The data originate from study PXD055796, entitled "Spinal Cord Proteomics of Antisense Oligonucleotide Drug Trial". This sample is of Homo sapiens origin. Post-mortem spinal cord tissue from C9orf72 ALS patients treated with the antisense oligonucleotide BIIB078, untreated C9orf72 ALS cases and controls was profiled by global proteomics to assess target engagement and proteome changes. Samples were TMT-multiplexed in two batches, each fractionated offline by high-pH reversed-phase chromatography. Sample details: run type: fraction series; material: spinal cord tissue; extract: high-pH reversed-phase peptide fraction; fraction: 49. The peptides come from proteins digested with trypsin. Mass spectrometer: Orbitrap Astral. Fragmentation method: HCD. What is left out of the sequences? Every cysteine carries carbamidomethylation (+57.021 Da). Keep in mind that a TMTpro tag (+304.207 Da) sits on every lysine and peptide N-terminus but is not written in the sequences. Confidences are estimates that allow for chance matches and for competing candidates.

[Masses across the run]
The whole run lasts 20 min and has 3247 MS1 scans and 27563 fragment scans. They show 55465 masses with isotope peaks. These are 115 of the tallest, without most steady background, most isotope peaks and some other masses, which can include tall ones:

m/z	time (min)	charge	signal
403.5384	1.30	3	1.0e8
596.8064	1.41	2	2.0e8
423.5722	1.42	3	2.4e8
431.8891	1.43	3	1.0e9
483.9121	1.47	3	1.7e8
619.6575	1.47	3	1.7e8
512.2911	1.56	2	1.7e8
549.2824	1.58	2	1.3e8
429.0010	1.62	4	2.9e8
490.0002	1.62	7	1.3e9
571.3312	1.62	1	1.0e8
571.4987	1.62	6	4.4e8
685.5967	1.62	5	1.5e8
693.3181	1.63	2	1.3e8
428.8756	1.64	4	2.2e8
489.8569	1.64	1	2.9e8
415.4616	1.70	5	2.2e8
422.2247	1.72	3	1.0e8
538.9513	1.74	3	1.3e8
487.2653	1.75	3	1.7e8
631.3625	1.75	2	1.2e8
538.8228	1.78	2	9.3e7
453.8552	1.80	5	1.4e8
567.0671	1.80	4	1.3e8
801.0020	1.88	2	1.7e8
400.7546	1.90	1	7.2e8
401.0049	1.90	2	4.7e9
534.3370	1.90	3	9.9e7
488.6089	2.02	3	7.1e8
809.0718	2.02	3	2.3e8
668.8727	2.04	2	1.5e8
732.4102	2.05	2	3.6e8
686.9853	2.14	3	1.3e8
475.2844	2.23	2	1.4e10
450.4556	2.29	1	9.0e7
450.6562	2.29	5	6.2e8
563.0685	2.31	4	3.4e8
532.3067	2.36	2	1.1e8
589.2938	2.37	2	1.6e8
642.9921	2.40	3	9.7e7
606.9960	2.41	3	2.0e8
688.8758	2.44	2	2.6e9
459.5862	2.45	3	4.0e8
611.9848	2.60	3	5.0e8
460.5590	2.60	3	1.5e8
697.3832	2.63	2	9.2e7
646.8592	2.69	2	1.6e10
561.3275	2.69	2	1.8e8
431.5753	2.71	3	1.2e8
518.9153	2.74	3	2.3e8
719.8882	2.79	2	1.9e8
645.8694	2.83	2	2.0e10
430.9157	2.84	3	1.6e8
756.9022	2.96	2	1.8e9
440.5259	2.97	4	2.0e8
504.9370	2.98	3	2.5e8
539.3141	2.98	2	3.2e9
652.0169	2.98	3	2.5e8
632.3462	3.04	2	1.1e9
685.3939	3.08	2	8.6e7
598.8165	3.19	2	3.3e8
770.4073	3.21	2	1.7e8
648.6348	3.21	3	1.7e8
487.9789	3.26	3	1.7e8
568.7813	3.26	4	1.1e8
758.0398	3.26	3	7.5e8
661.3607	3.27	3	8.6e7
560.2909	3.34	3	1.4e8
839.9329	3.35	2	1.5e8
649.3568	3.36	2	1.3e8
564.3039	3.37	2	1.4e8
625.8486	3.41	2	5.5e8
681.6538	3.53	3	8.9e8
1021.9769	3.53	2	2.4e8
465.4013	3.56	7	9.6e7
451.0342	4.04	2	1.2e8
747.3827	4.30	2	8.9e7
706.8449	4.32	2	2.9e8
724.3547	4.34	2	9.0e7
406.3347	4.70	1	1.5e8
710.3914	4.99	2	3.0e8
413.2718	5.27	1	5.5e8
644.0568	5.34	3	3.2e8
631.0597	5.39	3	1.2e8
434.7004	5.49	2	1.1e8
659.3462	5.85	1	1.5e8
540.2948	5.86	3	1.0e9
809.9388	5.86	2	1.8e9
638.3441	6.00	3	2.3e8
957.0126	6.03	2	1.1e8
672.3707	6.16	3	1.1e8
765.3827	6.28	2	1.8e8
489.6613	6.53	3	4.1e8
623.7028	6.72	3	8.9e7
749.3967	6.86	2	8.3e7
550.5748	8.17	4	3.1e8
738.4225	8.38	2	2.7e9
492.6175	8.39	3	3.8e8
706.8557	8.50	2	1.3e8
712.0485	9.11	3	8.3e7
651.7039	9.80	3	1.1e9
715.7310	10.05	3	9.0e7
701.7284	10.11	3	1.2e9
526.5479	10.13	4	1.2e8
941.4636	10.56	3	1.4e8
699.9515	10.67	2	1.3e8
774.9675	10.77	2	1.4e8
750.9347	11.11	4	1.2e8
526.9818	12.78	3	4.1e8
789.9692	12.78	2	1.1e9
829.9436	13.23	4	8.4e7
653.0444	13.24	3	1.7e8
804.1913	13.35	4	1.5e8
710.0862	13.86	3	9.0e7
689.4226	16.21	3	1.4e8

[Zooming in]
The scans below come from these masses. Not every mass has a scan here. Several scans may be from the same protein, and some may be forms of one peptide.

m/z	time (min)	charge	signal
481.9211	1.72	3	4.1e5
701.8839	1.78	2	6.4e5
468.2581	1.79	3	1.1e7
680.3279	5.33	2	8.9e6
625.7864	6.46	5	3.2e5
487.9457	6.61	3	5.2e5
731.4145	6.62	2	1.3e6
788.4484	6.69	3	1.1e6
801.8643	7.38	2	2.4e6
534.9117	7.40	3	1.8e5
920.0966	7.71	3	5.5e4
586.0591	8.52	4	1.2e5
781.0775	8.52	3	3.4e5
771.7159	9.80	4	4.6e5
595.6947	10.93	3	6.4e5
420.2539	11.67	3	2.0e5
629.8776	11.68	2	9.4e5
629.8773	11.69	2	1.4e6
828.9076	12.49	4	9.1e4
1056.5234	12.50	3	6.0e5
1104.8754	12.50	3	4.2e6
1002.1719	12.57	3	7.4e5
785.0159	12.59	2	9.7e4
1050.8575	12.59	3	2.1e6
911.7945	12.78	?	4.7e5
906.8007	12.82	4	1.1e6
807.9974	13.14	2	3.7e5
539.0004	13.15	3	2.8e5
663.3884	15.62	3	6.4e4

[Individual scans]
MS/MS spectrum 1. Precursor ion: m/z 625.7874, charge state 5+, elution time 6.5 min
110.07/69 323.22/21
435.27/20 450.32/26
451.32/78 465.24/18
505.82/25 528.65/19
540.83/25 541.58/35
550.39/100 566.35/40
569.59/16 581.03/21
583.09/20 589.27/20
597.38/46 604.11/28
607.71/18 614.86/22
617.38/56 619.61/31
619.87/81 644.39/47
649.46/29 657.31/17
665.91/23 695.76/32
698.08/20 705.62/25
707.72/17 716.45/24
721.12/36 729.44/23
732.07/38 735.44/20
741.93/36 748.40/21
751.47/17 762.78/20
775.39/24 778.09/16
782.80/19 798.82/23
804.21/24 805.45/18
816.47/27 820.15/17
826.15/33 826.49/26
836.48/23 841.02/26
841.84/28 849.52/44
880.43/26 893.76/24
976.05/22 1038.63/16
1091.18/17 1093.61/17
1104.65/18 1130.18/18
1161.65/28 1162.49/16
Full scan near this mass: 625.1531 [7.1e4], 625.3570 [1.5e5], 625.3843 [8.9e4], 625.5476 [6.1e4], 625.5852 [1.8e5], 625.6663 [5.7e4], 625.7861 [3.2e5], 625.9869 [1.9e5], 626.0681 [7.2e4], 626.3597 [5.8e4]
Sequence: not identified

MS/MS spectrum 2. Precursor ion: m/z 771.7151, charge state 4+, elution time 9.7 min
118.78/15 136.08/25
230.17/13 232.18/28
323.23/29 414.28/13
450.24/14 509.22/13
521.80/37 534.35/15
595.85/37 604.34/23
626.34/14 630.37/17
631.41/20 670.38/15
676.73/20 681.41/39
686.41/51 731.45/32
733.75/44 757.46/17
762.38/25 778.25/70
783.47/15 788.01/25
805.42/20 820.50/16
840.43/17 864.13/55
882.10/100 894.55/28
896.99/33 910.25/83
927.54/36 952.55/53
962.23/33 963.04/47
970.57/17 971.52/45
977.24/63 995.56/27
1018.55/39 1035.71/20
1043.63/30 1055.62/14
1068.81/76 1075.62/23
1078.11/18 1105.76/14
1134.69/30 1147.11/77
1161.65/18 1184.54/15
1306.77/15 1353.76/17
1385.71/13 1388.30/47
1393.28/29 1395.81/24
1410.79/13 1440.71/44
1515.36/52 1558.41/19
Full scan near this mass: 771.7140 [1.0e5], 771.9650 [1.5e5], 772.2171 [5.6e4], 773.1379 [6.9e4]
Sequence: NLVEKTPALVNAAVTYSKPR [90%]
From: ATP synthase F(0) complex subunit g, mitochondrial (ATP5MG, O75964)
Assignments:
* 731.45 = b8^2+
* 894.55 = b11^2+
* 788.01 = b9^2+
* 136.08 = imm(Y)
* 631.41 = b3
* 970.57 = b19^3+
* 1055.62 = y6
* 1410.79 = y10

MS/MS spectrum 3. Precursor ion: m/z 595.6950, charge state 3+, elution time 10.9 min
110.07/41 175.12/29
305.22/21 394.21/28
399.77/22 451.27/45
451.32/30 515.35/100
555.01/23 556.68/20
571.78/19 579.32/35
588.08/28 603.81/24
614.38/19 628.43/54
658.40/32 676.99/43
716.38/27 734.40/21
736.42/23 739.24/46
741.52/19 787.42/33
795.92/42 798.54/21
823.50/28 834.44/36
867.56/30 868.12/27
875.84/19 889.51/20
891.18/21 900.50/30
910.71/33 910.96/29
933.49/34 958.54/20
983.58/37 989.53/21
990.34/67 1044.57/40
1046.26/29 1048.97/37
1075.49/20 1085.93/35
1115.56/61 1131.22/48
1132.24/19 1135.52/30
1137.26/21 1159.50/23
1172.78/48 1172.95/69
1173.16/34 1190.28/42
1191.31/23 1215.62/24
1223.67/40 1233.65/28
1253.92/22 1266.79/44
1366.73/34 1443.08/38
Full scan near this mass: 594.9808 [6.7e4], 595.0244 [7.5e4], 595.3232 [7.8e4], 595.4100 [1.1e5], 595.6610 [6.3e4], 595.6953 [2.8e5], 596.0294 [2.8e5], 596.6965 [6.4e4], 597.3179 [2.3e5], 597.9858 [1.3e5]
Sequence: PILLGSLAHQIYR [99%]
From: 3-hydroxyisobutyrate dehydrogenase, mitochondrial (HIBADH, P31937)
Assignments:
* 515.35 = b2
* 628.43 = b3
* 451.27 = y3
* 110.07 = imm(H)
* 1044.57 = y9
* 579.32 = y4
* 787.42 = y6
* 867.56 = b6-H2O
* 900.50 = y7
* 175.12 = y1
* 394.21 = y6^2+
* 716.38 = y5
* 798.54 = b5
* 305.22 = tag ion
* 741.52 = b4

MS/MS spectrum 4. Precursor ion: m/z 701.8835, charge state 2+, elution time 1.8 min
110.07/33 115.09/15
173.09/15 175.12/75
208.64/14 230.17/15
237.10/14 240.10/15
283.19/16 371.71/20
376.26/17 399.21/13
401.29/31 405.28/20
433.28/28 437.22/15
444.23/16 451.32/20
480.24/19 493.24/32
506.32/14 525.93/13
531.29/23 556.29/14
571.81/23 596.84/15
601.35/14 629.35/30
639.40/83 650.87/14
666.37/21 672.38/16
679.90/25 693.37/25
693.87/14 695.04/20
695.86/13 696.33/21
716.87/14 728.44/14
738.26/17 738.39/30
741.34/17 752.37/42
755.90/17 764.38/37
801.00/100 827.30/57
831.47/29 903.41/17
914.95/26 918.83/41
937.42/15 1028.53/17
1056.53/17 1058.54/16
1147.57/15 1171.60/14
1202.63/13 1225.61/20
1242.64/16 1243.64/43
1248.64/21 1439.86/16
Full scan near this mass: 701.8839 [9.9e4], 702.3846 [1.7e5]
Sequence: AGTDDHTLIR [95%]
From: Annexin A5 (ANXA5, P08758)
Assignments:
* 639.40 = y5
* 175.12 = y1
* 764.38 = b5
* 110.07 = imm(H)
* 401.29 = y3
* 433.28 = b2
* 693.37 = prec-NH3^2+
* 405.28 = a2
* 376.26 = b1
* 506.32 = a3

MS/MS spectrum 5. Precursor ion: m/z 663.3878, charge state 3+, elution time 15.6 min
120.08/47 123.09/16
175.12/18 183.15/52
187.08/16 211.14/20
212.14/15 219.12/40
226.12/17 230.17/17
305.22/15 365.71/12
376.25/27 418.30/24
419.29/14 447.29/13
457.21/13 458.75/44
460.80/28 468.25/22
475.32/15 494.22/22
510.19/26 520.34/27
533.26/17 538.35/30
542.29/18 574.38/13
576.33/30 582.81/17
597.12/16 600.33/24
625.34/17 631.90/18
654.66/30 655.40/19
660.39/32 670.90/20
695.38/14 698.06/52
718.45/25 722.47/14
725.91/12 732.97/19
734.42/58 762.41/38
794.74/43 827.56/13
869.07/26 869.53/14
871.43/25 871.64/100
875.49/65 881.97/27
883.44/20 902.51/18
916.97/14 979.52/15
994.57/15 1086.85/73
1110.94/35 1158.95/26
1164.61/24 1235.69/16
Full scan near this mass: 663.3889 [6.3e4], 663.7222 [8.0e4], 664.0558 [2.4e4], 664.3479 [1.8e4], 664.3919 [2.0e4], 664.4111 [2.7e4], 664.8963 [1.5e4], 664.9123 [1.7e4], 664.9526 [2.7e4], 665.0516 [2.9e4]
Sequence: AAEWLFPLAFSK [99%]
From: NAD(+) hydrolase SARM1 (SARM1, Q6SZW1)
Assignments:
* 875.49 = b5
* 120.08 = imm(F)
* 762.41 = b4
* 538.35 = y2
* 576.33 = b3
* 376.25 = b1
* 520.34 = y2-H2O
* 869.53 = y5
* 419.29 = a2
* 447.29 = b2

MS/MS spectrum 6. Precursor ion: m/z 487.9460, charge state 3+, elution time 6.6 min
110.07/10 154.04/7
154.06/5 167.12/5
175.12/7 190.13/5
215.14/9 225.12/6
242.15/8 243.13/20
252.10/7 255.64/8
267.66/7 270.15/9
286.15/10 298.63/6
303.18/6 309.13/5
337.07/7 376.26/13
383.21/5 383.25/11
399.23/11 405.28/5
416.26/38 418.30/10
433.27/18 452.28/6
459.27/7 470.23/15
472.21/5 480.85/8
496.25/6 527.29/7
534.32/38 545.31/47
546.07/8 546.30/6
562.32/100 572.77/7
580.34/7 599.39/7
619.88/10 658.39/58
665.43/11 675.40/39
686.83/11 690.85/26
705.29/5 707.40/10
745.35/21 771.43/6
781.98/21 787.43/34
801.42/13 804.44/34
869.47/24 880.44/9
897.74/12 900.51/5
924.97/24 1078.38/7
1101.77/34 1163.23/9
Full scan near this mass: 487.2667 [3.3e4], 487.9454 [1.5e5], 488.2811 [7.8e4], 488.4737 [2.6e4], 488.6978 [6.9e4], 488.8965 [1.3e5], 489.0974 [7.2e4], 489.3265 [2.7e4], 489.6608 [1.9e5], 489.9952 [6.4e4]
Sequence: AGEIELELQR [99%]
From: Alanine aminotransferase 2 (GPT2, Q8TD30)
Assignments:
* 562.32 = b3
* 658.39 = y5
* 545.31 = y4
* 675.40 = b4
* 416.26 = y3
* 534.32 = a3
* 804.44 = b5
* 787.43 = y6
* 243.13 = EI internal
* 433.27 = b2
* 376.26 = b1
* 399.23 = y3-NH3
* 286.15 = y2-NH3
* 215.14 = EI-CO internal
* 242.15 = LQ internal
* 175.12 = y1
* 527.29 = y4-H2O
* 225.12 = EI-H2O internal
* 303.18 = y2
* 405.28 = a2
* 900.51 = y7

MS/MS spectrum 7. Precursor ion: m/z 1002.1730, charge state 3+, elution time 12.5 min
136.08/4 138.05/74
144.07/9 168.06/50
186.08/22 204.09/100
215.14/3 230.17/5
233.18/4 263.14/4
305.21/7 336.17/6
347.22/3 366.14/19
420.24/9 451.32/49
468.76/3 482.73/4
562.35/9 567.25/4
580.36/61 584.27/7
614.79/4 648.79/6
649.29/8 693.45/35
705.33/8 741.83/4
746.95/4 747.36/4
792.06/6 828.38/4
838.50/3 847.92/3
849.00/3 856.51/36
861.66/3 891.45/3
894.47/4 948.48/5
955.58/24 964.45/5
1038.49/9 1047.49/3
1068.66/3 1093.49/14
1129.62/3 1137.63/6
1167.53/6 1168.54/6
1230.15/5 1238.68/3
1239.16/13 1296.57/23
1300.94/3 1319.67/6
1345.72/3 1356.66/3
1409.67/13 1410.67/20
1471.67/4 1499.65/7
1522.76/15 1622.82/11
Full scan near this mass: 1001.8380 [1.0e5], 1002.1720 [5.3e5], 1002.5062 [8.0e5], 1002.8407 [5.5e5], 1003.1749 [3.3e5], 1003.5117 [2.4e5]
Sequence: no peptide assigned

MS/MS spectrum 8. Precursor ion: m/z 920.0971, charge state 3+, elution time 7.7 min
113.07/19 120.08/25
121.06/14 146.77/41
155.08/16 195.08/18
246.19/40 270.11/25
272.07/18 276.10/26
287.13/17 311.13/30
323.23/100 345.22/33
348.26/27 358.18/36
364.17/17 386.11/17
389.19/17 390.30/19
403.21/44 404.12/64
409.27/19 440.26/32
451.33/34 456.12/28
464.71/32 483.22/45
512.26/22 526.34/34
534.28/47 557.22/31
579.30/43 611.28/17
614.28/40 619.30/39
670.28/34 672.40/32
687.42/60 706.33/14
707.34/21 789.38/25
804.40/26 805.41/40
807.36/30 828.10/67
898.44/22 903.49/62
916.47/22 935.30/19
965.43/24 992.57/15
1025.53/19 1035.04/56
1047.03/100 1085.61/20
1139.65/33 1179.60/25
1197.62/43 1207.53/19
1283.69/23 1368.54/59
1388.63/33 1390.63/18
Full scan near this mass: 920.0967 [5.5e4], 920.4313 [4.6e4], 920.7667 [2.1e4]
Sequence: DNGDVCQDCIQM[Oxidation]VTDIQTAVR [90%]
From: Prosaposin (PSAP, P07602)
Assignments:
* 903.49 = y8
* 687.42 = y6
* 1368.54 = b9
* 534.28 = b2
* 805.41 = b5
* 345.22 = y3
* 965.43 = b6
* 706.33 = b4

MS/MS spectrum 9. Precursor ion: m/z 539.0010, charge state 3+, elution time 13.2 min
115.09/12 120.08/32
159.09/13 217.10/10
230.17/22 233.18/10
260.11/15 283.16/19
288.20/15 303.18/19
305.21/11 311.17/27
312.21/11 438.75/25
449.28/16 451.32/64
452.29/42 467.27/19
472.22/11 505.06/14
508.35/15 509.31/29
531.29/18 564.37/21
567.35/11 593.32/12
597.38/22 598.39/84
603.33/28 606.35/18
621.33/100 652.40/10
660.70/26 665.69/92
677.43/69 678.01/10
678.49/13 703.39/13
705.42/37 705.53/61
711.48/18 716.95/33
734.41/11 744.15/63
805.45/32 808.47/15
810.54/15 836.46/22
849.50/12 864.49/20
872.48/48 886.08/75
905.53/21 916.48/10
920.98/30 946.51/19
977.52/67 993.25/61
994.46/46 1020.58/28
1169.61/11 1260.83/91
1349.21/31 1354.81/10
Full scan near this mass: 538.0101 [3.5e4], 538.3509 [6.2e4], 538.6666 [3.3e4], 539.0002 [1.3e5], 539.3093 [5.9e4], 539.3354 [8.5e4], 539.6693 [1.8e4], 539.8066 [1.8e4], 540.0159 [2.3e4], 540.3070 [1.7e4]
Sequence: MGAGIAVLFK [99%]
From: ADP-ribose glycohydrolase OARD1 (OARD1, Q9Y530)
Assignments:
* 621.33 = b4
* 598.39 = y2
* 451.32 = y1
* 120.08 = imm(F)
* 805.45 = b6
* 711.48 = y3
* 810.54 = y4
* 734.41 = b5
* 305.21 = tag ion

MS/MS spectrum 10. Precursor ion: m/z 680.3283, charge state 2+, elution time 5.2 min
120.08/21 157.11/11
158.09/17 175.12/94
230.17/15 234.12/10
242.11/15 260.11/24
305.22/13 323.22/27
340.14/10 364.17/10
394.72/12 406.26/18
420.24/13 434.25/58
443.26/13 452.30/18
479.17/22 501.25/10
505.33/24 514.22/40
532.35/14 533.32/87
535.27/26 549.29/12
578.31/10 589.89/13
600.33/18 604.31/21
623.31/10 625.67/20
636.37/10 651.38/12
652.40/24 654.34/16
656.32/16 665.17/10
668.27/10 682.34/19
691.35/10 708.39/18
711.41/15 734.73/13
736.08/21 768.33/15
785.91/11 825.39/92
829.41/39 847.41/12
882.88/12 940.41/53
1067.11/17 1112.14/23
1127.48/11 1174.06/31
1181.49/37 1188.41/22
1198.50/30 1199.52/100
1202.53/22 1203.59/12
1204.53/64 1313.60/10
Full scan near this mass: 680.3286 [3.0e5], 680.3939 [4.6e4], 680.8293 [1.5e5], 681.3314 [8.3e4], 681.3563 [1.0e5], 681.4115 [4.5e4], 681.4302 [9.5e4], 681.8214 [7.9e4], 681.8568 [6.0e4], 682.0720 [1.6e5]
Sequence: DDFFPGSDR [98%]
From: PRA1 family protein 3 (ARL6IP5, O75915)
Assignments:
* 175.12 = y1
* 825.39 = y7
* 940.41 = y8
* 514.22 = y5-NH3
* 829.41 = b4
* 535.27 = b2
* 120.08 = imm(F)
* 682.34 = b3
* 158.09 = y1-NH3
* 654.34 = a3
* 242.11 = PGS internal
* 420.24 = b1
* 157.11 = y1-H2O

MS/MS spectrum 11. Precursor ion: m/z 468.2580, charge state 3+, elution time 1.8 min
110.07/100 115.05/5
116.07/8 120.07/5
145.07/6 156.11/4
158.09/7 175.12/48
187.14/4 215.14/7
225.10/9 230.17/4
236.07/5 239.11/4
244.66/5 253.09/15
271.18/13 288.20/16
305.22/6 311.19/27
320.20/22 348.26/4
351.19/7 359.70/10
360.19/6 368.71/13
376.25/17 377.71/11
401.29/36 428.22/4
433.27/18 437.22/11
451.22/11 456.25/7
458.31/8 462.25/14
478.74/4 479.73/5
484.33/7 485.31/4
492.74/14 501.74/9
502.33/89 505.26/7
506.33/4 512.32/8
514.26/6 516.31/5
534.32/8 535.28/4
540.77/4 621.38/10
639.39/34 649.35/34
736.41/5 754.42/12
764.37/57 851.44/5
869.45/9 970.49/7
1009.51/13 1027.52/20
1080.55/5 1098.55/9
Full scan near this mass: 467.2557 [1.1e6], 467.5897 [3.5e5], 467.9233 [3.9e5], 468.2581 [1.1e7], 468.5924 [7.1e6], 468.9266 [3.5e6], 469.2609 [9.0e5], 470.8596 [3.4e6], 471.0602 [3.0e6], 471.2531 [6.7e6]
The same neutral mass as scan 4, in a different charge state and at about the same time. Recurring here: scan 4's b1, b2, b5, y1, y3 and y5.
Sequence: AGTDDHTLIR [99%]
From: Annexin A5 (ANXA5, P08758)
Assignments:
* 110.07 = imm(H)
* 502.33 = y4
* 764.37 = b5
* 175.12 = y1
* 401.29 = y3
* 639.39 = y5
* 649.35 = b4
* 311.19 = y5-H2O^2+
* 320.20 = y5^2+
* 1027.52 = y9
* 433.27 = b2
* 376.25 = b1
* 288.20 = y2
* 253.09 = DH internal
* 462.25 = prec-H2O^3+
* 492.74 = b7-H2O^2+
* 271.18 = y2-NH3
* 368.71 = y6-H2O^2+
* 1009.51 = y9-H2O
* 754.42 = y6
* 377.71 = y6^2+
* 451.22 = b6^2+
* 621.38 = y5-H2O
* 869.45 = y7
* 501.74 = b7^2+
* 225.10 = DH-CO internal
* 534.32 = b3
* 505.26 = y9-H2O^2+
* 158.09 = y1-NH3
* 484.33 = y4-H2O
* 215.14 = TL internal
* 970.49 = y8
* 514.26 = y9^2+
* 305.22 = tag ion
* 516.31 = b3-H2O
* 851.44 = y7-H2O
* 736.41 = y6-H2O
* 485.31 = y4-NH3
* 187.14 = TL-CO internal
* 506.33 = a3
* 239.11 = HT internal
* 348.26 = a1

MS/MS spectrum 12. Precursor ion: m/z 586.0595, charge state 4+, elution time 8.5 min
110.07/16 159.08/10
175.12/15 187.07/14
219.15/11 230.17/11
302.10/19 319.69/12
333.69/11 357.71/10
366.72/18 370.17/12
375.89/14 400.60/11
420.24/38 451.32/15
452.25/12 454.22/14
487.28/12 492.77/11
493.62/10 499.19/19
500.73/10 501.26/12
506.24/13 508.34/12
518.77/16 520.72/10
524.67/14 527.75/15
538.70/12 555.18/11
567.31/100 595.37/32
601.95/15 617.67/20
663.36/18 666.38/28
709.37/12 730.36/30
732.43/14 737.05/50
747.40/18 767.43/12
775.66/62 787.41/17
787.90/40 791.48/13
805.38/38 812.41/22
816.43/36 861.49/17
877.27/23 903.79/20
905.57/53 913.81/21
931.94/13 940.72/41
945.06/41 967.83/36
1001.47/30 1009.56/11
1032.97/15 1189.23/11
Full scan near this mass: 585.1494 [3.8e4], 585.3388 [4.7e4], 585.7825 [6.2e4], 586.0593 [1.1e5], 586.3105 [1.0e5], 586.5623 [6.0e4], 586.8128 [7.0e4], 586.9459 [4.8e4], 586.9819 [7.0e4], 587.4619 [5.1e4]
Sequence: DFVTDADAEVLEHSGK [99%]
From: Transcriptional regulator ATRX (ATRX, P46100)
Assignments:
* 567.31 = b2
* 787.90 = y12^2+
* 420.24 = b1
* 595.37 = y3
* 666.38 = b3
* 302.10 = DAD internal
* 366.72 = y4^2+
* 861.49 = y5
* 110.07 = imm(H)
* 451.32 = y1
* 732.43 = y4
* 508.34 = y2
* 767.43 = b4
* 357.71 = y4-H2O^2+

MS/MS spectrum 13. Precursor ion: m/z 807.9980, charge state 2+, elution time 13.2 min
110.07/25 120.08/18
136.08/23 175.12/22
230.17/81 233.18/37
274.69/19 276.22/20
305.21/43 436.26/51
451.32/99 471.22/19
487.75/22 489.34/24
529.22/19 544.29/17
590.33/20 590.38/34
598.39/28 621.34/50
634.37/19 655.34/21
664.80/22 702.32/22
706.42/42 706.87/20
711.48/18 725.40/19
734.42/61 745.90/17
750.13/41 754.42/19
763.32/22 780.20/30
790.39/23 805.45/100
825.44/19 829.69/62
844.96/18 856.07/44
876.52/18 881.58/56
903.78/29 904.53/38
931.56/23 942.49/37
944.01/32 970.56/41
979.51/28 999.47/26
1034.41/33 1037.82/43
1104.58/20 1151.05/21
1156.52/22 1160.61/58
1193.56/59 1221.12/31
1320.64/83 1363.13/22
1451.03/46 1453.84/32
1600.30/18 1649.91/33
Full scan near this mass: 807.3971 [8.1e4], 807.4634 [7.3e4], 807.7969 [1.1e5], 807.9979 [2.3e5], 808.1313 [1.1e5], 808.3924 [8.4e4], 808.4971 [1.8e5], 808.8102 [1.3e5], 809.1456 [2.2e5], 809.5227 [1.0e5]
Same neutral mass as scan 9, at another charge and at about the same time. Shared peaks include scan 9's b4, b5, b6, y1, y2 and y3.
Sequence: MGAGIAVLFK [99%]
From: ADP-ribose glycohydrolase OARD1 (OARD1, Q9Y530)
Assignments:
* 805.45 = b6
* 451.32 = y1
* 734.42 = b5
* 881.58 = y5
* 436.26 = b1
* 621.34 = b4
* 305.21 = tag ion
* 904.53 = b7
* 590.38 = y9^2+
* 598.39 = y2
* 120.08 = imm(F)
* 711.48 = y3

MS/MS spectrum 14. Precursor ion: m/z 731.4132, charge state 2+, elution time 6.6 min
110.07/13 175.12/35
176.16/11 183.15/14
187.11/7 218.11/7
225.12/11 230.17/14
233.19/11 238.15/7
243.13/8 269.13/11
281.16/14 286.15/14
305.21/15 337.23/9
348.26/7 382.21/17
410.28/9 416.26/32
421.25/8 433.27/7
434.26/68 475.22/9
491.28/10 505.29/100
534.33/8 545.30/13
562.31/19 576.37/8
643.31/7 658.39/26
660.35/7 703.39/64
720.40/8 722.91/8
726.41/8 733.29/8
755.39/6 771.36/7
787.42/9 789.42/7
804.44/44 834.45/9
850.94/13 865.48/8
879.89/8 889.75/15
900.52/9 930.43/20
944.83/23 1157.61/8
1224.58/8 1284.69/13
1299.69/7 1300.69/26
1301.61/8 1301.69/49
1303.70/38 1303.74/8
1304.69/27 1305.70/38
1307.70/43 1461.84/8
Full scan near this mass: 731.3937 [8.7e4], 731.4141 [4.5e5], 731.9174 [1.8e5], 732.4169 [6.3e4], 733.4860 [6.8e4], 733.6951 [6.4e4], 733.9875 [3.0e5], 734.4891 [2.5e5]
The same neutral mass as scan 6, at another charge and at about the same time. Shared peaks include scan 6's b3, b5, y1, y3, y4, y5, y6 and y7.
Sequence: AGEIELELQR [99%]
From: Alanine aminotransferase 2 (GPT2, Q8TD30)
Assignments:
* 804.44 = b5
* 175.12 = y1
* 416.26 = y3
* 658.39 = y5
* 562.31 = b3
* 305.21 = tag ion
* 286.15 = y2-NH3
* 545.30 = y4
* 787.42 = y6
* 900.52 = y7
* 433.27 = b2

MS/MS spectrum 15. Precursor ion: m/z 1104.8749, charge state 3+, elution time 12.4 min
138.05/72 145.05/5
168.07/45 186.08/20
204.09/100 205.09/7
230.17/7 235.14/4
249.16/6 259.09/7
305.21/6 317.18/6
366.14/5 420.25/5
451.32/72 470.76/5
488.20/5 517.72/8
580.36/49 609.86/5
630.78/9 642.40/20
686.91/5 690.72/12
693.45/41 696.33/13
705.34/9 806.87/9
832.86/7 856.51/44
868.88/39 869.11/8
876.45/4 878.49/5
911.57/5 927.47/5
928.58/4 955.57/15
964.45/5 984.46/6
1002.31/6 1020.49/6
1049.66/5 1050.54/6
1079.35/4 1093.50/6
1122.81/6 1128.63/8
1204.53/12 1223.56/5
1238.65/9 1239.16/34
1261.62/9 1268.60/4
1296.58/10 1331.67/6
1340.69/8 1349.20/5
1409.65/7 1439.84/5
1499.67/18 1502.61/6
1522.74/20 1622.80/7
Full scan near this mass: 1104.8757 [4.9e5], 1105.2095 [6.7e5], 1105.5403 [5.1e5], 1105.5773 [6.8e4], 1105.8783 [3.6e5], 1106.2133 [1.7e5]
Sequence: DNATEEEILVYLEK, glycosylated (about 1038 Da of glycan, composition uncertain) [90%]
From: Prosaposin (PSAP, P07602)
Assignments:
* 204.09 = HexNAc
* 138.05 = HexNAc fragment
* 451.32 = y1
* 580.36 = y2
* 168.07 = HexNAc-2H2O
* 856.51 = y4
* 693.45 = y3
* 1239.16 = Y1^2+
* 186.08 = HexNAc-H2O
* 955.57 = y5
* 1340.69 = Y2^2+
* 305.21 = tag ion
* 1093.50 = b7
* 366.14 = HexHexNAc
* 1439.84 = y9
* 420.25 = b1
* 964.45 = b6

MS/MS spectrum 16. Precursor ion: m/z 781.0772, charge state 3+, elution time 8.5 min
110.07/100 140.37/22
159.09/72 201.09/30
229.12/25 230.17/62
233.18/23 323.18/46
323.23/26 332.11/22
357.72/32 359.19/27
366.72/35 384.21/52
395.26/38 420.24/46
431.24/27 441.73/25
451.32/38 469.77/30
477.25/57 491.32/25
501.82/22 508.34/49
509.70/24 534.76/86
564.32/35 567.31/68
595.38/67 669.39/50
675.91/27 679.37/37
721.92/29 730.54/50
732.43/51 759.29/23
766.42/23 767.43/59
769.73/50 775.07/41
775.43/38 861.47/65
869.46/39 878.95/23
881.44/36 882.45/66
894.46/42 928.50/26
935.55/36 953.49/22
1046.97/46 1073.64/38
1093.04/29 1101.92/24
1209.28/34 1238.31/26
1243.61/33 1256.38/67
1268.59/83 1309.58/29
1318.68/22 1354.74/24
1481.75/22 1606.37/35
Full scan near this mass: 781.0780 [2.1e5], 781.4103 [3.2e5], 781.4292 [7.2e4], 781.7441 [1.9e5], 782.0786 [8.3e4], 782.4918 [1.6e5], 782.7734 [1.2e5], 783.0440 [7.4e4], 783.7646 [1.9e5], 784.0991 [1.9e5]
Same neutral mass as scan 12, at another charge and at about the same time. Recurring here: that scan's b2, b4, y1, y2, y3, y4, y4^2+ and y5.
Sequence: DFVTDADAEVLEHSGK [99%]
From: Transcriptional regulator ATRX (ATRX, P46100)
Assignments:
* 110.07 = imm(H)
* 1268.59 = b9
* 567.31 = b2
* 595.38 = y3
* 882.45 = b5
* 861.47 = y5
* 767.43 = b4
* 732.43 = y4
* 508.34 = y2
* 420.24 = b1
* 775.07 = prec-H2O^3+
* 1073.64 = y7
* 451.32 = y1
* 366.72 = y4^2+
* 431.24 = y5^2+
* 491.32 = y2-NH3
* 878.95 = y14-H2O^2+
* 953.49 = b6

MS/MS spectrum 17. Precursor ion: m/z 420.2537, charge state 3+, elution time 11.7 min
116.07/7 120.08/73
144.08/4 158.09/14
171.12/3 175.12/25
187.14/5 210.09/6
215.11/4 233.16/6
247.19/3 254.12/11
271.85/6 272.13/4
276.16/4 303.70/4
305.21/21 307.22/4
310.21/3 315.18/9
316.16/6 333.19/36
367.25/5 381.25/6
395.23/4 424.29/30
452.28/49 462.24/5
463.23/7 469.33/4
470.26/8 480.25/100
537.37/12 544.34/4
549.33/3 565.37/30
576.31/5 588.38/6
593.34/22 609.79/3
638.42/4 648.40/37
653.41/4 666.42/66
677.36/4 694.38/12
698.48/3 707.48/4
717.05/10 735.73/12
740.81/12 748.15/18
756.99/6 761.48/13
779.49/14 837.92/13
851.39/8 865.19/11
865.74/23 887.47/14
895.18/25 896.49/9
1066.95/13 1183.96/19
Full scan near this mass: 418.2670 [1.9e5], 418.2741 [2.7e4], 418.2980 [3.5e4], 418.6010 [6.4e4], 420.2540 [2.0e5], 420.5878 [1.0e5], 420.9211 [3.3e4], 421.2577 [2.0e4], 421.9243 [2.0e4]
Sequence: FITIFGTR [99%]
From: Annexin A5 (ANXA5, P08758)
Assignments:
* 480.25 = y4
* 120.08 = imm(F)
* 666.42 = b3
* 452.28 = b1
* 648.40 = b3-H2O
* 333.19 = y3
* 565.37 = b2
* 424.29 = a1
* 175.12 = y1
* 593.34 = y5
* 305.21 = tag ion
* 158.09 = y1-NH3
* 779.49 = b4
* 761.48 = b4-H2O
* 694.38 = y6
* 537.37 = a2
* 315.18 = y3-H2O
* 463.23 = y4-NH3
* 316.16 = y3-NH3
* 576.31 = y5-NH3
* 462.24 = y4-H2O
* 276.16 = y2
* 677.36 = y6-NH3
* 638.42 = a3
* 395.23 = y7-H2O^2+

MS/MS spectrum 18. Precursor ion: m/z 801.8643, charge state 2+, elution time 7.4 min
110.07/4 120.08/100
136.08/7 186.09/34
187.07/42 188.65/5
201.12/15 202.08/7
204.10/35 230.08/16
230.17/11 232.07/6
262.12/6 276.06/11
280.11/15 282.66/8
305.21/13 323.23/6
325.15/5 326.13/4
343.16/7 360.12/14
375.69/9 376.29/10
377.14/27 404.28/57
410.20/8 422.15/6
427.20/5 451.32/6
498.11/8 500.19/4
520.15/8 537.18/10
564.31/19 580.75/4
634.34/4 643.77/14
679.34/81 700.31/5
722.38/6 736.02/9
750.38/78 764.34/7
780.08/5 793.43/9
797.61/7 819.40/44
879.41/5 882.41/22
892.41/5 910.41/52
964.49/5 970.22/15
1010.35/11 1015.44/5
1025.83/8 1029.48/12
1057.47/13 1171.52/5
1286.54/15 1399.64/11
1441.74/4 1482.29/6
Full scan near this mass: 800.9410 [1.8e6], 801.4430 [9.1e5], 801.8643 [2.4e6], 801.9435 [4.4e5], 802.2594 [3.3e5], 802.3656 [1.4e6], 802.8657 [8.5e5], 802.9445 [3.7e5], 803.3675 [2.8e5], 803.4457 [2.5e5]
Sequence: VCDACFNDLQG [99%]
From: Early endosome antigen 1 (EEA1, Q15075)
Assignments:
* 120.08 = imm(F)
* 679.34 = b3
* 750.38 = b4
* 404.28 = b1
* 910.41 = b5
* 187.07 = y2-NH3
* 204.10 = y2
* 186.09 = y2-H2O
* 377.14 = FND internal
* 882.41 = a5
* 564.31 = b2
* 230.08 = ND internal
* 1286.54 = b8
* 305.21 = tag ion
* 1057.47 = b6
* 1029.48 = a6
* 276.06 = CD internal
* 1399.64 = b9
* 537.18 = CFND internal
* 376.29 = a1
* 202.08 = ND-CO internal
* 343.16 = NDL internal
* 262.12 = FN internal
* 422.15 = CFN internal
* 722.38 = a4
* 232.07 = AC internal
* 1171.52 = b7

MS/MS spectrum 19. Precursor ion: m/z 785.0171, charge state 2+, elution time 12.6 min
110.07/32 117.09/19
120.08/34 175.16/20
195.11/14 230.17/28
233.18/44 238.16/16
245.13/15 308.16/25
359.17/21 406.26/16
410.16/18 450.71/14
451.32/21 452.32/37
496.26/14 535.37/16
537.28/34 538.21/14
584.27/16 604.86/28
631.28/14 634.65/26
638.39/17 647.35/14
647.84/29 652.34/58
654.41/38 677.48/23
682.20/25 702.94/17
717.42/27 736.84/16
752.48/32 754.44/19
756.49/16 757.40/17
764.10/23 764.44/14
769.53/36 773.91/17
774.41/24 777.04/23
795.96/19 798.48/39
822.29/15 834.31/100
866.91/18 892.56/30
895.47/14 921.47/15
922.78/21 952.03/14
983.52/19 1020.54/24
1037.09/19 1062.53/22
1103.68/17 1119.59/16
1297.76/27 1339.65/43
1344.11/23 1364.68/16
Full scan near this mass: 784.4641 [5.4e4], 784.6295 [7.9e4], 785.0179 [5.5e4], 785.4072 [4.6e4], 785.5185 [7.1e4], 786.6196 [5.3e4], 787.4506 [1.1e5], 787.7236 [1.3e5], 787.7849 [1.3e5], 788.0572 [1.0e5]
Sequence: TLYPLLIK [85%]; else something else [15%]
From: snRNA-activating protein complex subunit 3 (SNAPC3, Q92966)
Assignments:
* 654.41 = a3
* 892.56 = b5
* 677.48 = y3
* 451.32 = y1
* 406.26 = b1

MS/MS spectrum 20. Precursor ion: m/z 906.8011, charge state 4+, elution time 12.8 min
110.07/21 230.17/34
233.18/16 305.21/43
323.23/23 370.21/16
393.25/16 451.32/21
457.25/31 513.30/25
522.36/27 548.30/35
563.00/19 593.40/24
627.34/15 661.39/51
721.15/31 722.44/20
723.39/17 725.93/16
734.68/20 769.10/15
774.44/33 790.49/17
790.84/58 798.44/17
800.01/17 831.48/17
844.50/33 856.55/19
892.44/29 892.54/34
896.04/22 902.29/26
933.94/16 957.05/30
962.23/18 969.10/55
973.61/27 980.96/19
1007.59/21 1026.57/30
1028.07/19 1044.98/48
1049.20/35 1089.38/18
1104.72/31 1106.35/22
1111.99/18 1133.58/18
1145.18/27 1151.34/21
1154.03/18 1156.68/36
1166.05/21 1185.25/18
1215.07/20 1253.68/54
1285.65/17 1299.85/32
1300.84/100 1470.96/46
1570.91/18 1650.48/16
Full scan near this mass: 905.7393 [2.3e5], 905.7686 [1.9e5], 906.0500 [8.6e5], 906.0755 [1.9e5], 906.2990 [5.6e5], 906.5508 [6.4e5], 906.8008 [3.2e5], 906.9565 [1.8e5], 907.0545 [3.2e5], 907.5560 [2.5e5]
Sequence: NELHNLLDKPQLQGIPVLVLGN[Deamidated]KR via the M+2 peak [55%]; else NELHNLLDKPQLQGIPVLVLGNKR via the M+3 peak [15%]; else something else [30%]
From: ADP-ribosylation factor-like protein 8A (ARL8A, Q96BM9) (or a close relative), if the peptide is right
Assignments, assuming the first:
* 1300.84 = y9
* 969.10 = y15^2+
* 1253.68 = b8
* 661.39 = b3
* 1470.96 = y11
* 305.21 = tag ion
* 548.30 = b2
* 892.54 = y5
* 1104.72 = y7
* 110.07 = imm(H)
* 722.44 = y3
* 856.55 = y13^2+
* 1185.25 = y16^2+
* 790.49 = y16^3+
* 800.01 = y12^2+
* 798.44 = b4
* 370.21 = QLQ internal
* 627.34 = b8^2+

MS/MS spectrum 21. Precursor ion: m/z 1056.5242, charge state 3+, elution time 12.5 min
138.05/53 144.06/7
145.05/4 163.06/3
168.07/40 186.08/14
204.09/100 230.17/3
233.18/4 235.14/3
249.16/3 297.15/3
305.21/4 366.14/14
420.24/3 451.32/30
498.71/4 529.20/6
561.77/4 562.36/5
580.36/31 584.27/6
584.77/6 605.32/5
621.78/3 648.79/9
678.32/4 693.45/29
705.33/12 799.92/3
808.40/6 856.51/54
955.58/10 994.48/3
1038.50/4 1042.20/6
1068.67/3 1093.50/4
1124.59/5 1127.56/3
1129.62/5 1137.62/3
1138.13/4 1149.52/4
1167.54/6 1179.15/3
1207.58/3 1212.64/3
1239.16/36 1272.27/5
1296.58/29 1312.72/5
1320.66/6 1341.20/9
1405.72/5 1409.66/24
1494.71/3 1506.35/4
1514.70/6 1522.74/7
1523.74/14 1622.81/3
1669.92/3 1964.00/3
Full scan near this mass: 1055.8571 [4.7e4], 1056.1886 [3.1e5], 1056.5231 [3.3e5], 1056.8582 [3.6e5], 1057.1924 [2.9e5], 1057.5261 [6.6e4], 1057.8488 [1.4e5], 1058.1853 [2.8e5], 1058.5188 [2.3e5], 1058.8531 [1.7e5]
Sequence: DN[Glycan:HexNAc2Hex3]ATEEEILVYLEK via the M+1 peak [90%]
From: Prosaposin (PSAP, P07602)
Assignments:
* 204.09 = HexNAc
* 856.51 = y4
* 138.05 = HexNAc fragment
* 168.07 = HexNAc-2H2O
* 1239.16 = Y1^2+
* 580.36 = y2
* 451.32 = y1
* 693.45 = y3
* 366.14 = HexHexNAc
* 186.08 = HexNAc-H2O
* 955.58 = y5
* 144.06 = HexNAc fragment
* 605.32 = b3
* 562.36 = y2-H2O
* 1138.13 = Y0^2+ isotope
* 305.21 = tag ion
* 1093.50 = b7
* 1068.67 = y6
* 1669.92 = y11
* 420.24 = b1
* 1137.62 = Y0^2+

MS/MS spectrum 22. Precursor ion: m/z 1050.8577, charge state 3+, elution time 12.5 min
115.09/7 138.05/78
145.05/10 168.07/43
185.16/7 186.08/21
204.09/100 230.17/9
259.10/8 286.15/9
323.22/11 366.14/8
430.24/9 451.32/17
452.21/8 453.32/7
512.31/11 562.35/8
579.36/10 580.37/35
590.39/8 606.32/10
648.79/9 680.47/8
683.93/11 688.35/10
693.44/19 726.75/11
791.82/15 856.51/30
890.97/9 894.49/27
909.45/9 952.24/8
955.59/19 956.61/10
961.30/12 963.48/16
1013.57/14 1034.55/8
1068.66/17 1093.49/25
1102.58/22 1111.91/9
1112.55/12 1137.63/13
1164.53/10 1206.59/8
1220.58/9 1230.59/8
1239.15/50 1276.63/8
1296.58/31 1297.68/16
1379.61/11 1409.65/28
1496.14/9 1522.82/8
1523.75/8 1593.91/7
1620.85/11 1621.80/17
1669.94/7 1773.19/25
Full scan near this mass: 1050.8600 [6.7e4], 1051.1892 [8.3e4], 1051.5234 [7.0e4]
Sequence: DNATEEEILVYLEK plus an N-glycan near 876 Da; its composition is open [90%]
From: Prosaposin (PSAP, P07602)
Assignments:
* 204.09 = HexNAc
* 138.05 = HexNAc fragment
* 1239.15 = Y1^2+
* 168.07 = HexNAc-2H2O
* 580.37 = y2
* 856.51 = y4
* 1093.49 = b7
* 186.08 = HexNAc-H2O
* 693.44 = y3
* 955.59 = y5
* 1068.66 = y6
* 451.32 = y1
* 1137.63 = Y0^2+
* 688.35 = b4-H2O
* 366.14 = HexHexNAc
* 562.35 = y2-H2O
* 1206.59 = b8
* 1669.94 = y11

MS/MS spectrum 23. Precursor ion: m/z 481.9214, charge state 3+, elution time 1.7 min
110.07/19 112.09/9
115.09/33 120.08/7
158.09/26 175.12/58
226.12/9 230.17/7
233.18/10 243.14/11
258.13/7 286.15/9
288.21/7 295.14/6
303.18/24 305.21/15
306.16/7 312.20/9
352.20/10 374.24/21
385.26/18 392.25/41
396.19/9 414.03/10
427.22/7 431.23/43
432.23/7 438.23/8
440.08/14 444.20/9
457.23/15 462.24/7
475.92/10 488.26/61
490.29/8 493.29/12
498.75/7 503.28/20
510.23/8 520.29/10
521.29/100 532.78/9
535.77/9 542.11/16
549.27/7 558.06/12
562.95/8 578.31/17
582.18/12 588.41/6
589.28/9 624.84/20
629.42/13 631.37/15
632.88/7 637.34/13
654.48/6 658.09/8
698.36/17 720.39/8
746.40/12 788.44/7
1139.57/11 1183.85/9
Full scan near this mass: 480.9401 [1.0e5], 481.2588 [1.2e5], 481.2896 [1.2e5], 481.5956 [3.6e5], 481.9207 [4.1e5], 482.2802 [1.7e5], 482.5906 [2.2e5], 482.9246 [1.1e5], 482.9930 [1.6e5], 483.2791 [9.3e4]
Sequence: no reliable match

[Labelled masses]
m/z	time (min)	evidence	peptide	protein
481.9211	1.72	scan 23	not assigned	-
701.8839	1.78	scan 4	AGTDDHTLIR	ANXA5
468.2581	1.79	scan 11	AGTDDHTLIR	ANXA5
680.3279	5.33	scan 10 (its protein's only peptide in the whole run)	DDFFPGSDR	ARL6IP5 (rests on one peptide)
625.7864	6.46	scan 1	not assigned	-
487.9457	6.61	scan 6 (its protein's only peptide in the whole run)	AGEIELELQR	GPT2 (rests on one peptide)
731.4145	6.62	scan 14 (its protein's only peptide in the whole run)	AGEIELELQR	GPT2 (rests on one peptide)
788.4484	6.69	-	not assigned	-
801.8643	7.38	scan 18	VCDACFNDLQG	EEA1
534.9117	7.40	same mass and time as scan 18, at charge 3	VCDACFNDLQG	EEA1
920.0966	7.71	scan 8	DNGDVCQDCIQM[Oxidation]VTDIQTAVR	PSAP
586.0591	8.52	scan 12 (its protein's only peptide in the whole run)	DFVTDADAEVLEHSGK	ATRX (rests on one peptide)
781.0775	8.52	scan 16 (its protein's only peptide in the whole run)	DFVTDADAEVLEHSGK	ATRX (rests on one peptide)
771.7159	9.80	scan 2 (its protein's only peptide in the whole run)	NLVEKTPALVNAAVTYSKPR	ATP5MG (rests on one peptide)
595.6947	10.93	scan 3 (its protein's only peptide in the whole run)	PILLGSLAHQIYR	HIBADH (rests on one peptide)
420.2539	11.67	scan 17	FITIFGTR	ANXA5
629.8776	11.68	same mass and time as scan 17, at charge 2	FITIFGTR	ANXA5
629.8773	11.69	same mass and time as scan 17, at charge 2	FITIFGTR	ANXA5
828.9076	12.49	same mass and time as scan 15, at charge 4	DNATEEEILVYLEK plus an N-glycan near 1038 Da; its composition is open	PSAP
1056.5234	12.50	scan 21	DN[Glycan:HexNAc2Hex3]ATEEEILVYLEK via the M+1 peak	PSAP
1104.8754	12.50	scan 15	DNATEEEILVYLEK, glycosylated (about 1038 Da of glycan, composition uncertain)	PSAP
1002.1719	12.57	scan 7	not assigned	-
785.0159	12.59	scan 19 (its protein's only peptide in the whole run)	TLYPLLIK	SNAPC3 (rests on one peptide)
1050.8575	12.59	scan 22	DNATEEEILVYLEK plus an N-glycan near 876 Da; its composition is open	PSAP
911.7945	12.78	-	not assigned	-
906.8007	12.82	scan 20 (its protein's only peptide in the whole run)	NELHNLLDKPQLQGIPVLVLGN[Deamidated]KR via the M+2 peak (uncertain)	ARL8A (or a close relative), if the peptide is right (rests on one peptide)
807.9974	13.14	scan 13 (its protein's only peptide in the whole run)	MGAGIAVLFK	OARD1 (rests on one peptide)
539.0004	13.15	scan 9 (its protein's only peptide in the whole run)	MGAGIAVLFK	OARD1 (rests on one peptide)
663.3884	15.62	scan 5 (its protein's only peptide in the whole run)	AAEWLFPLAFSK	SARM1 (rests on one peptide)

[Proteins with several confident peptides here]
- Scans 4, 11 and 17: 2 peptides of Annexin A5 (ANXA5, P08758). These scans cover residues 194-201 and 262-271 of its 320 residues.
- Scans 8, 15, 21 and 22: 2 peptides of Prosaposin (PSAP, P07602). These scans cover residues 79-92 and 193-213 of its 524 residues.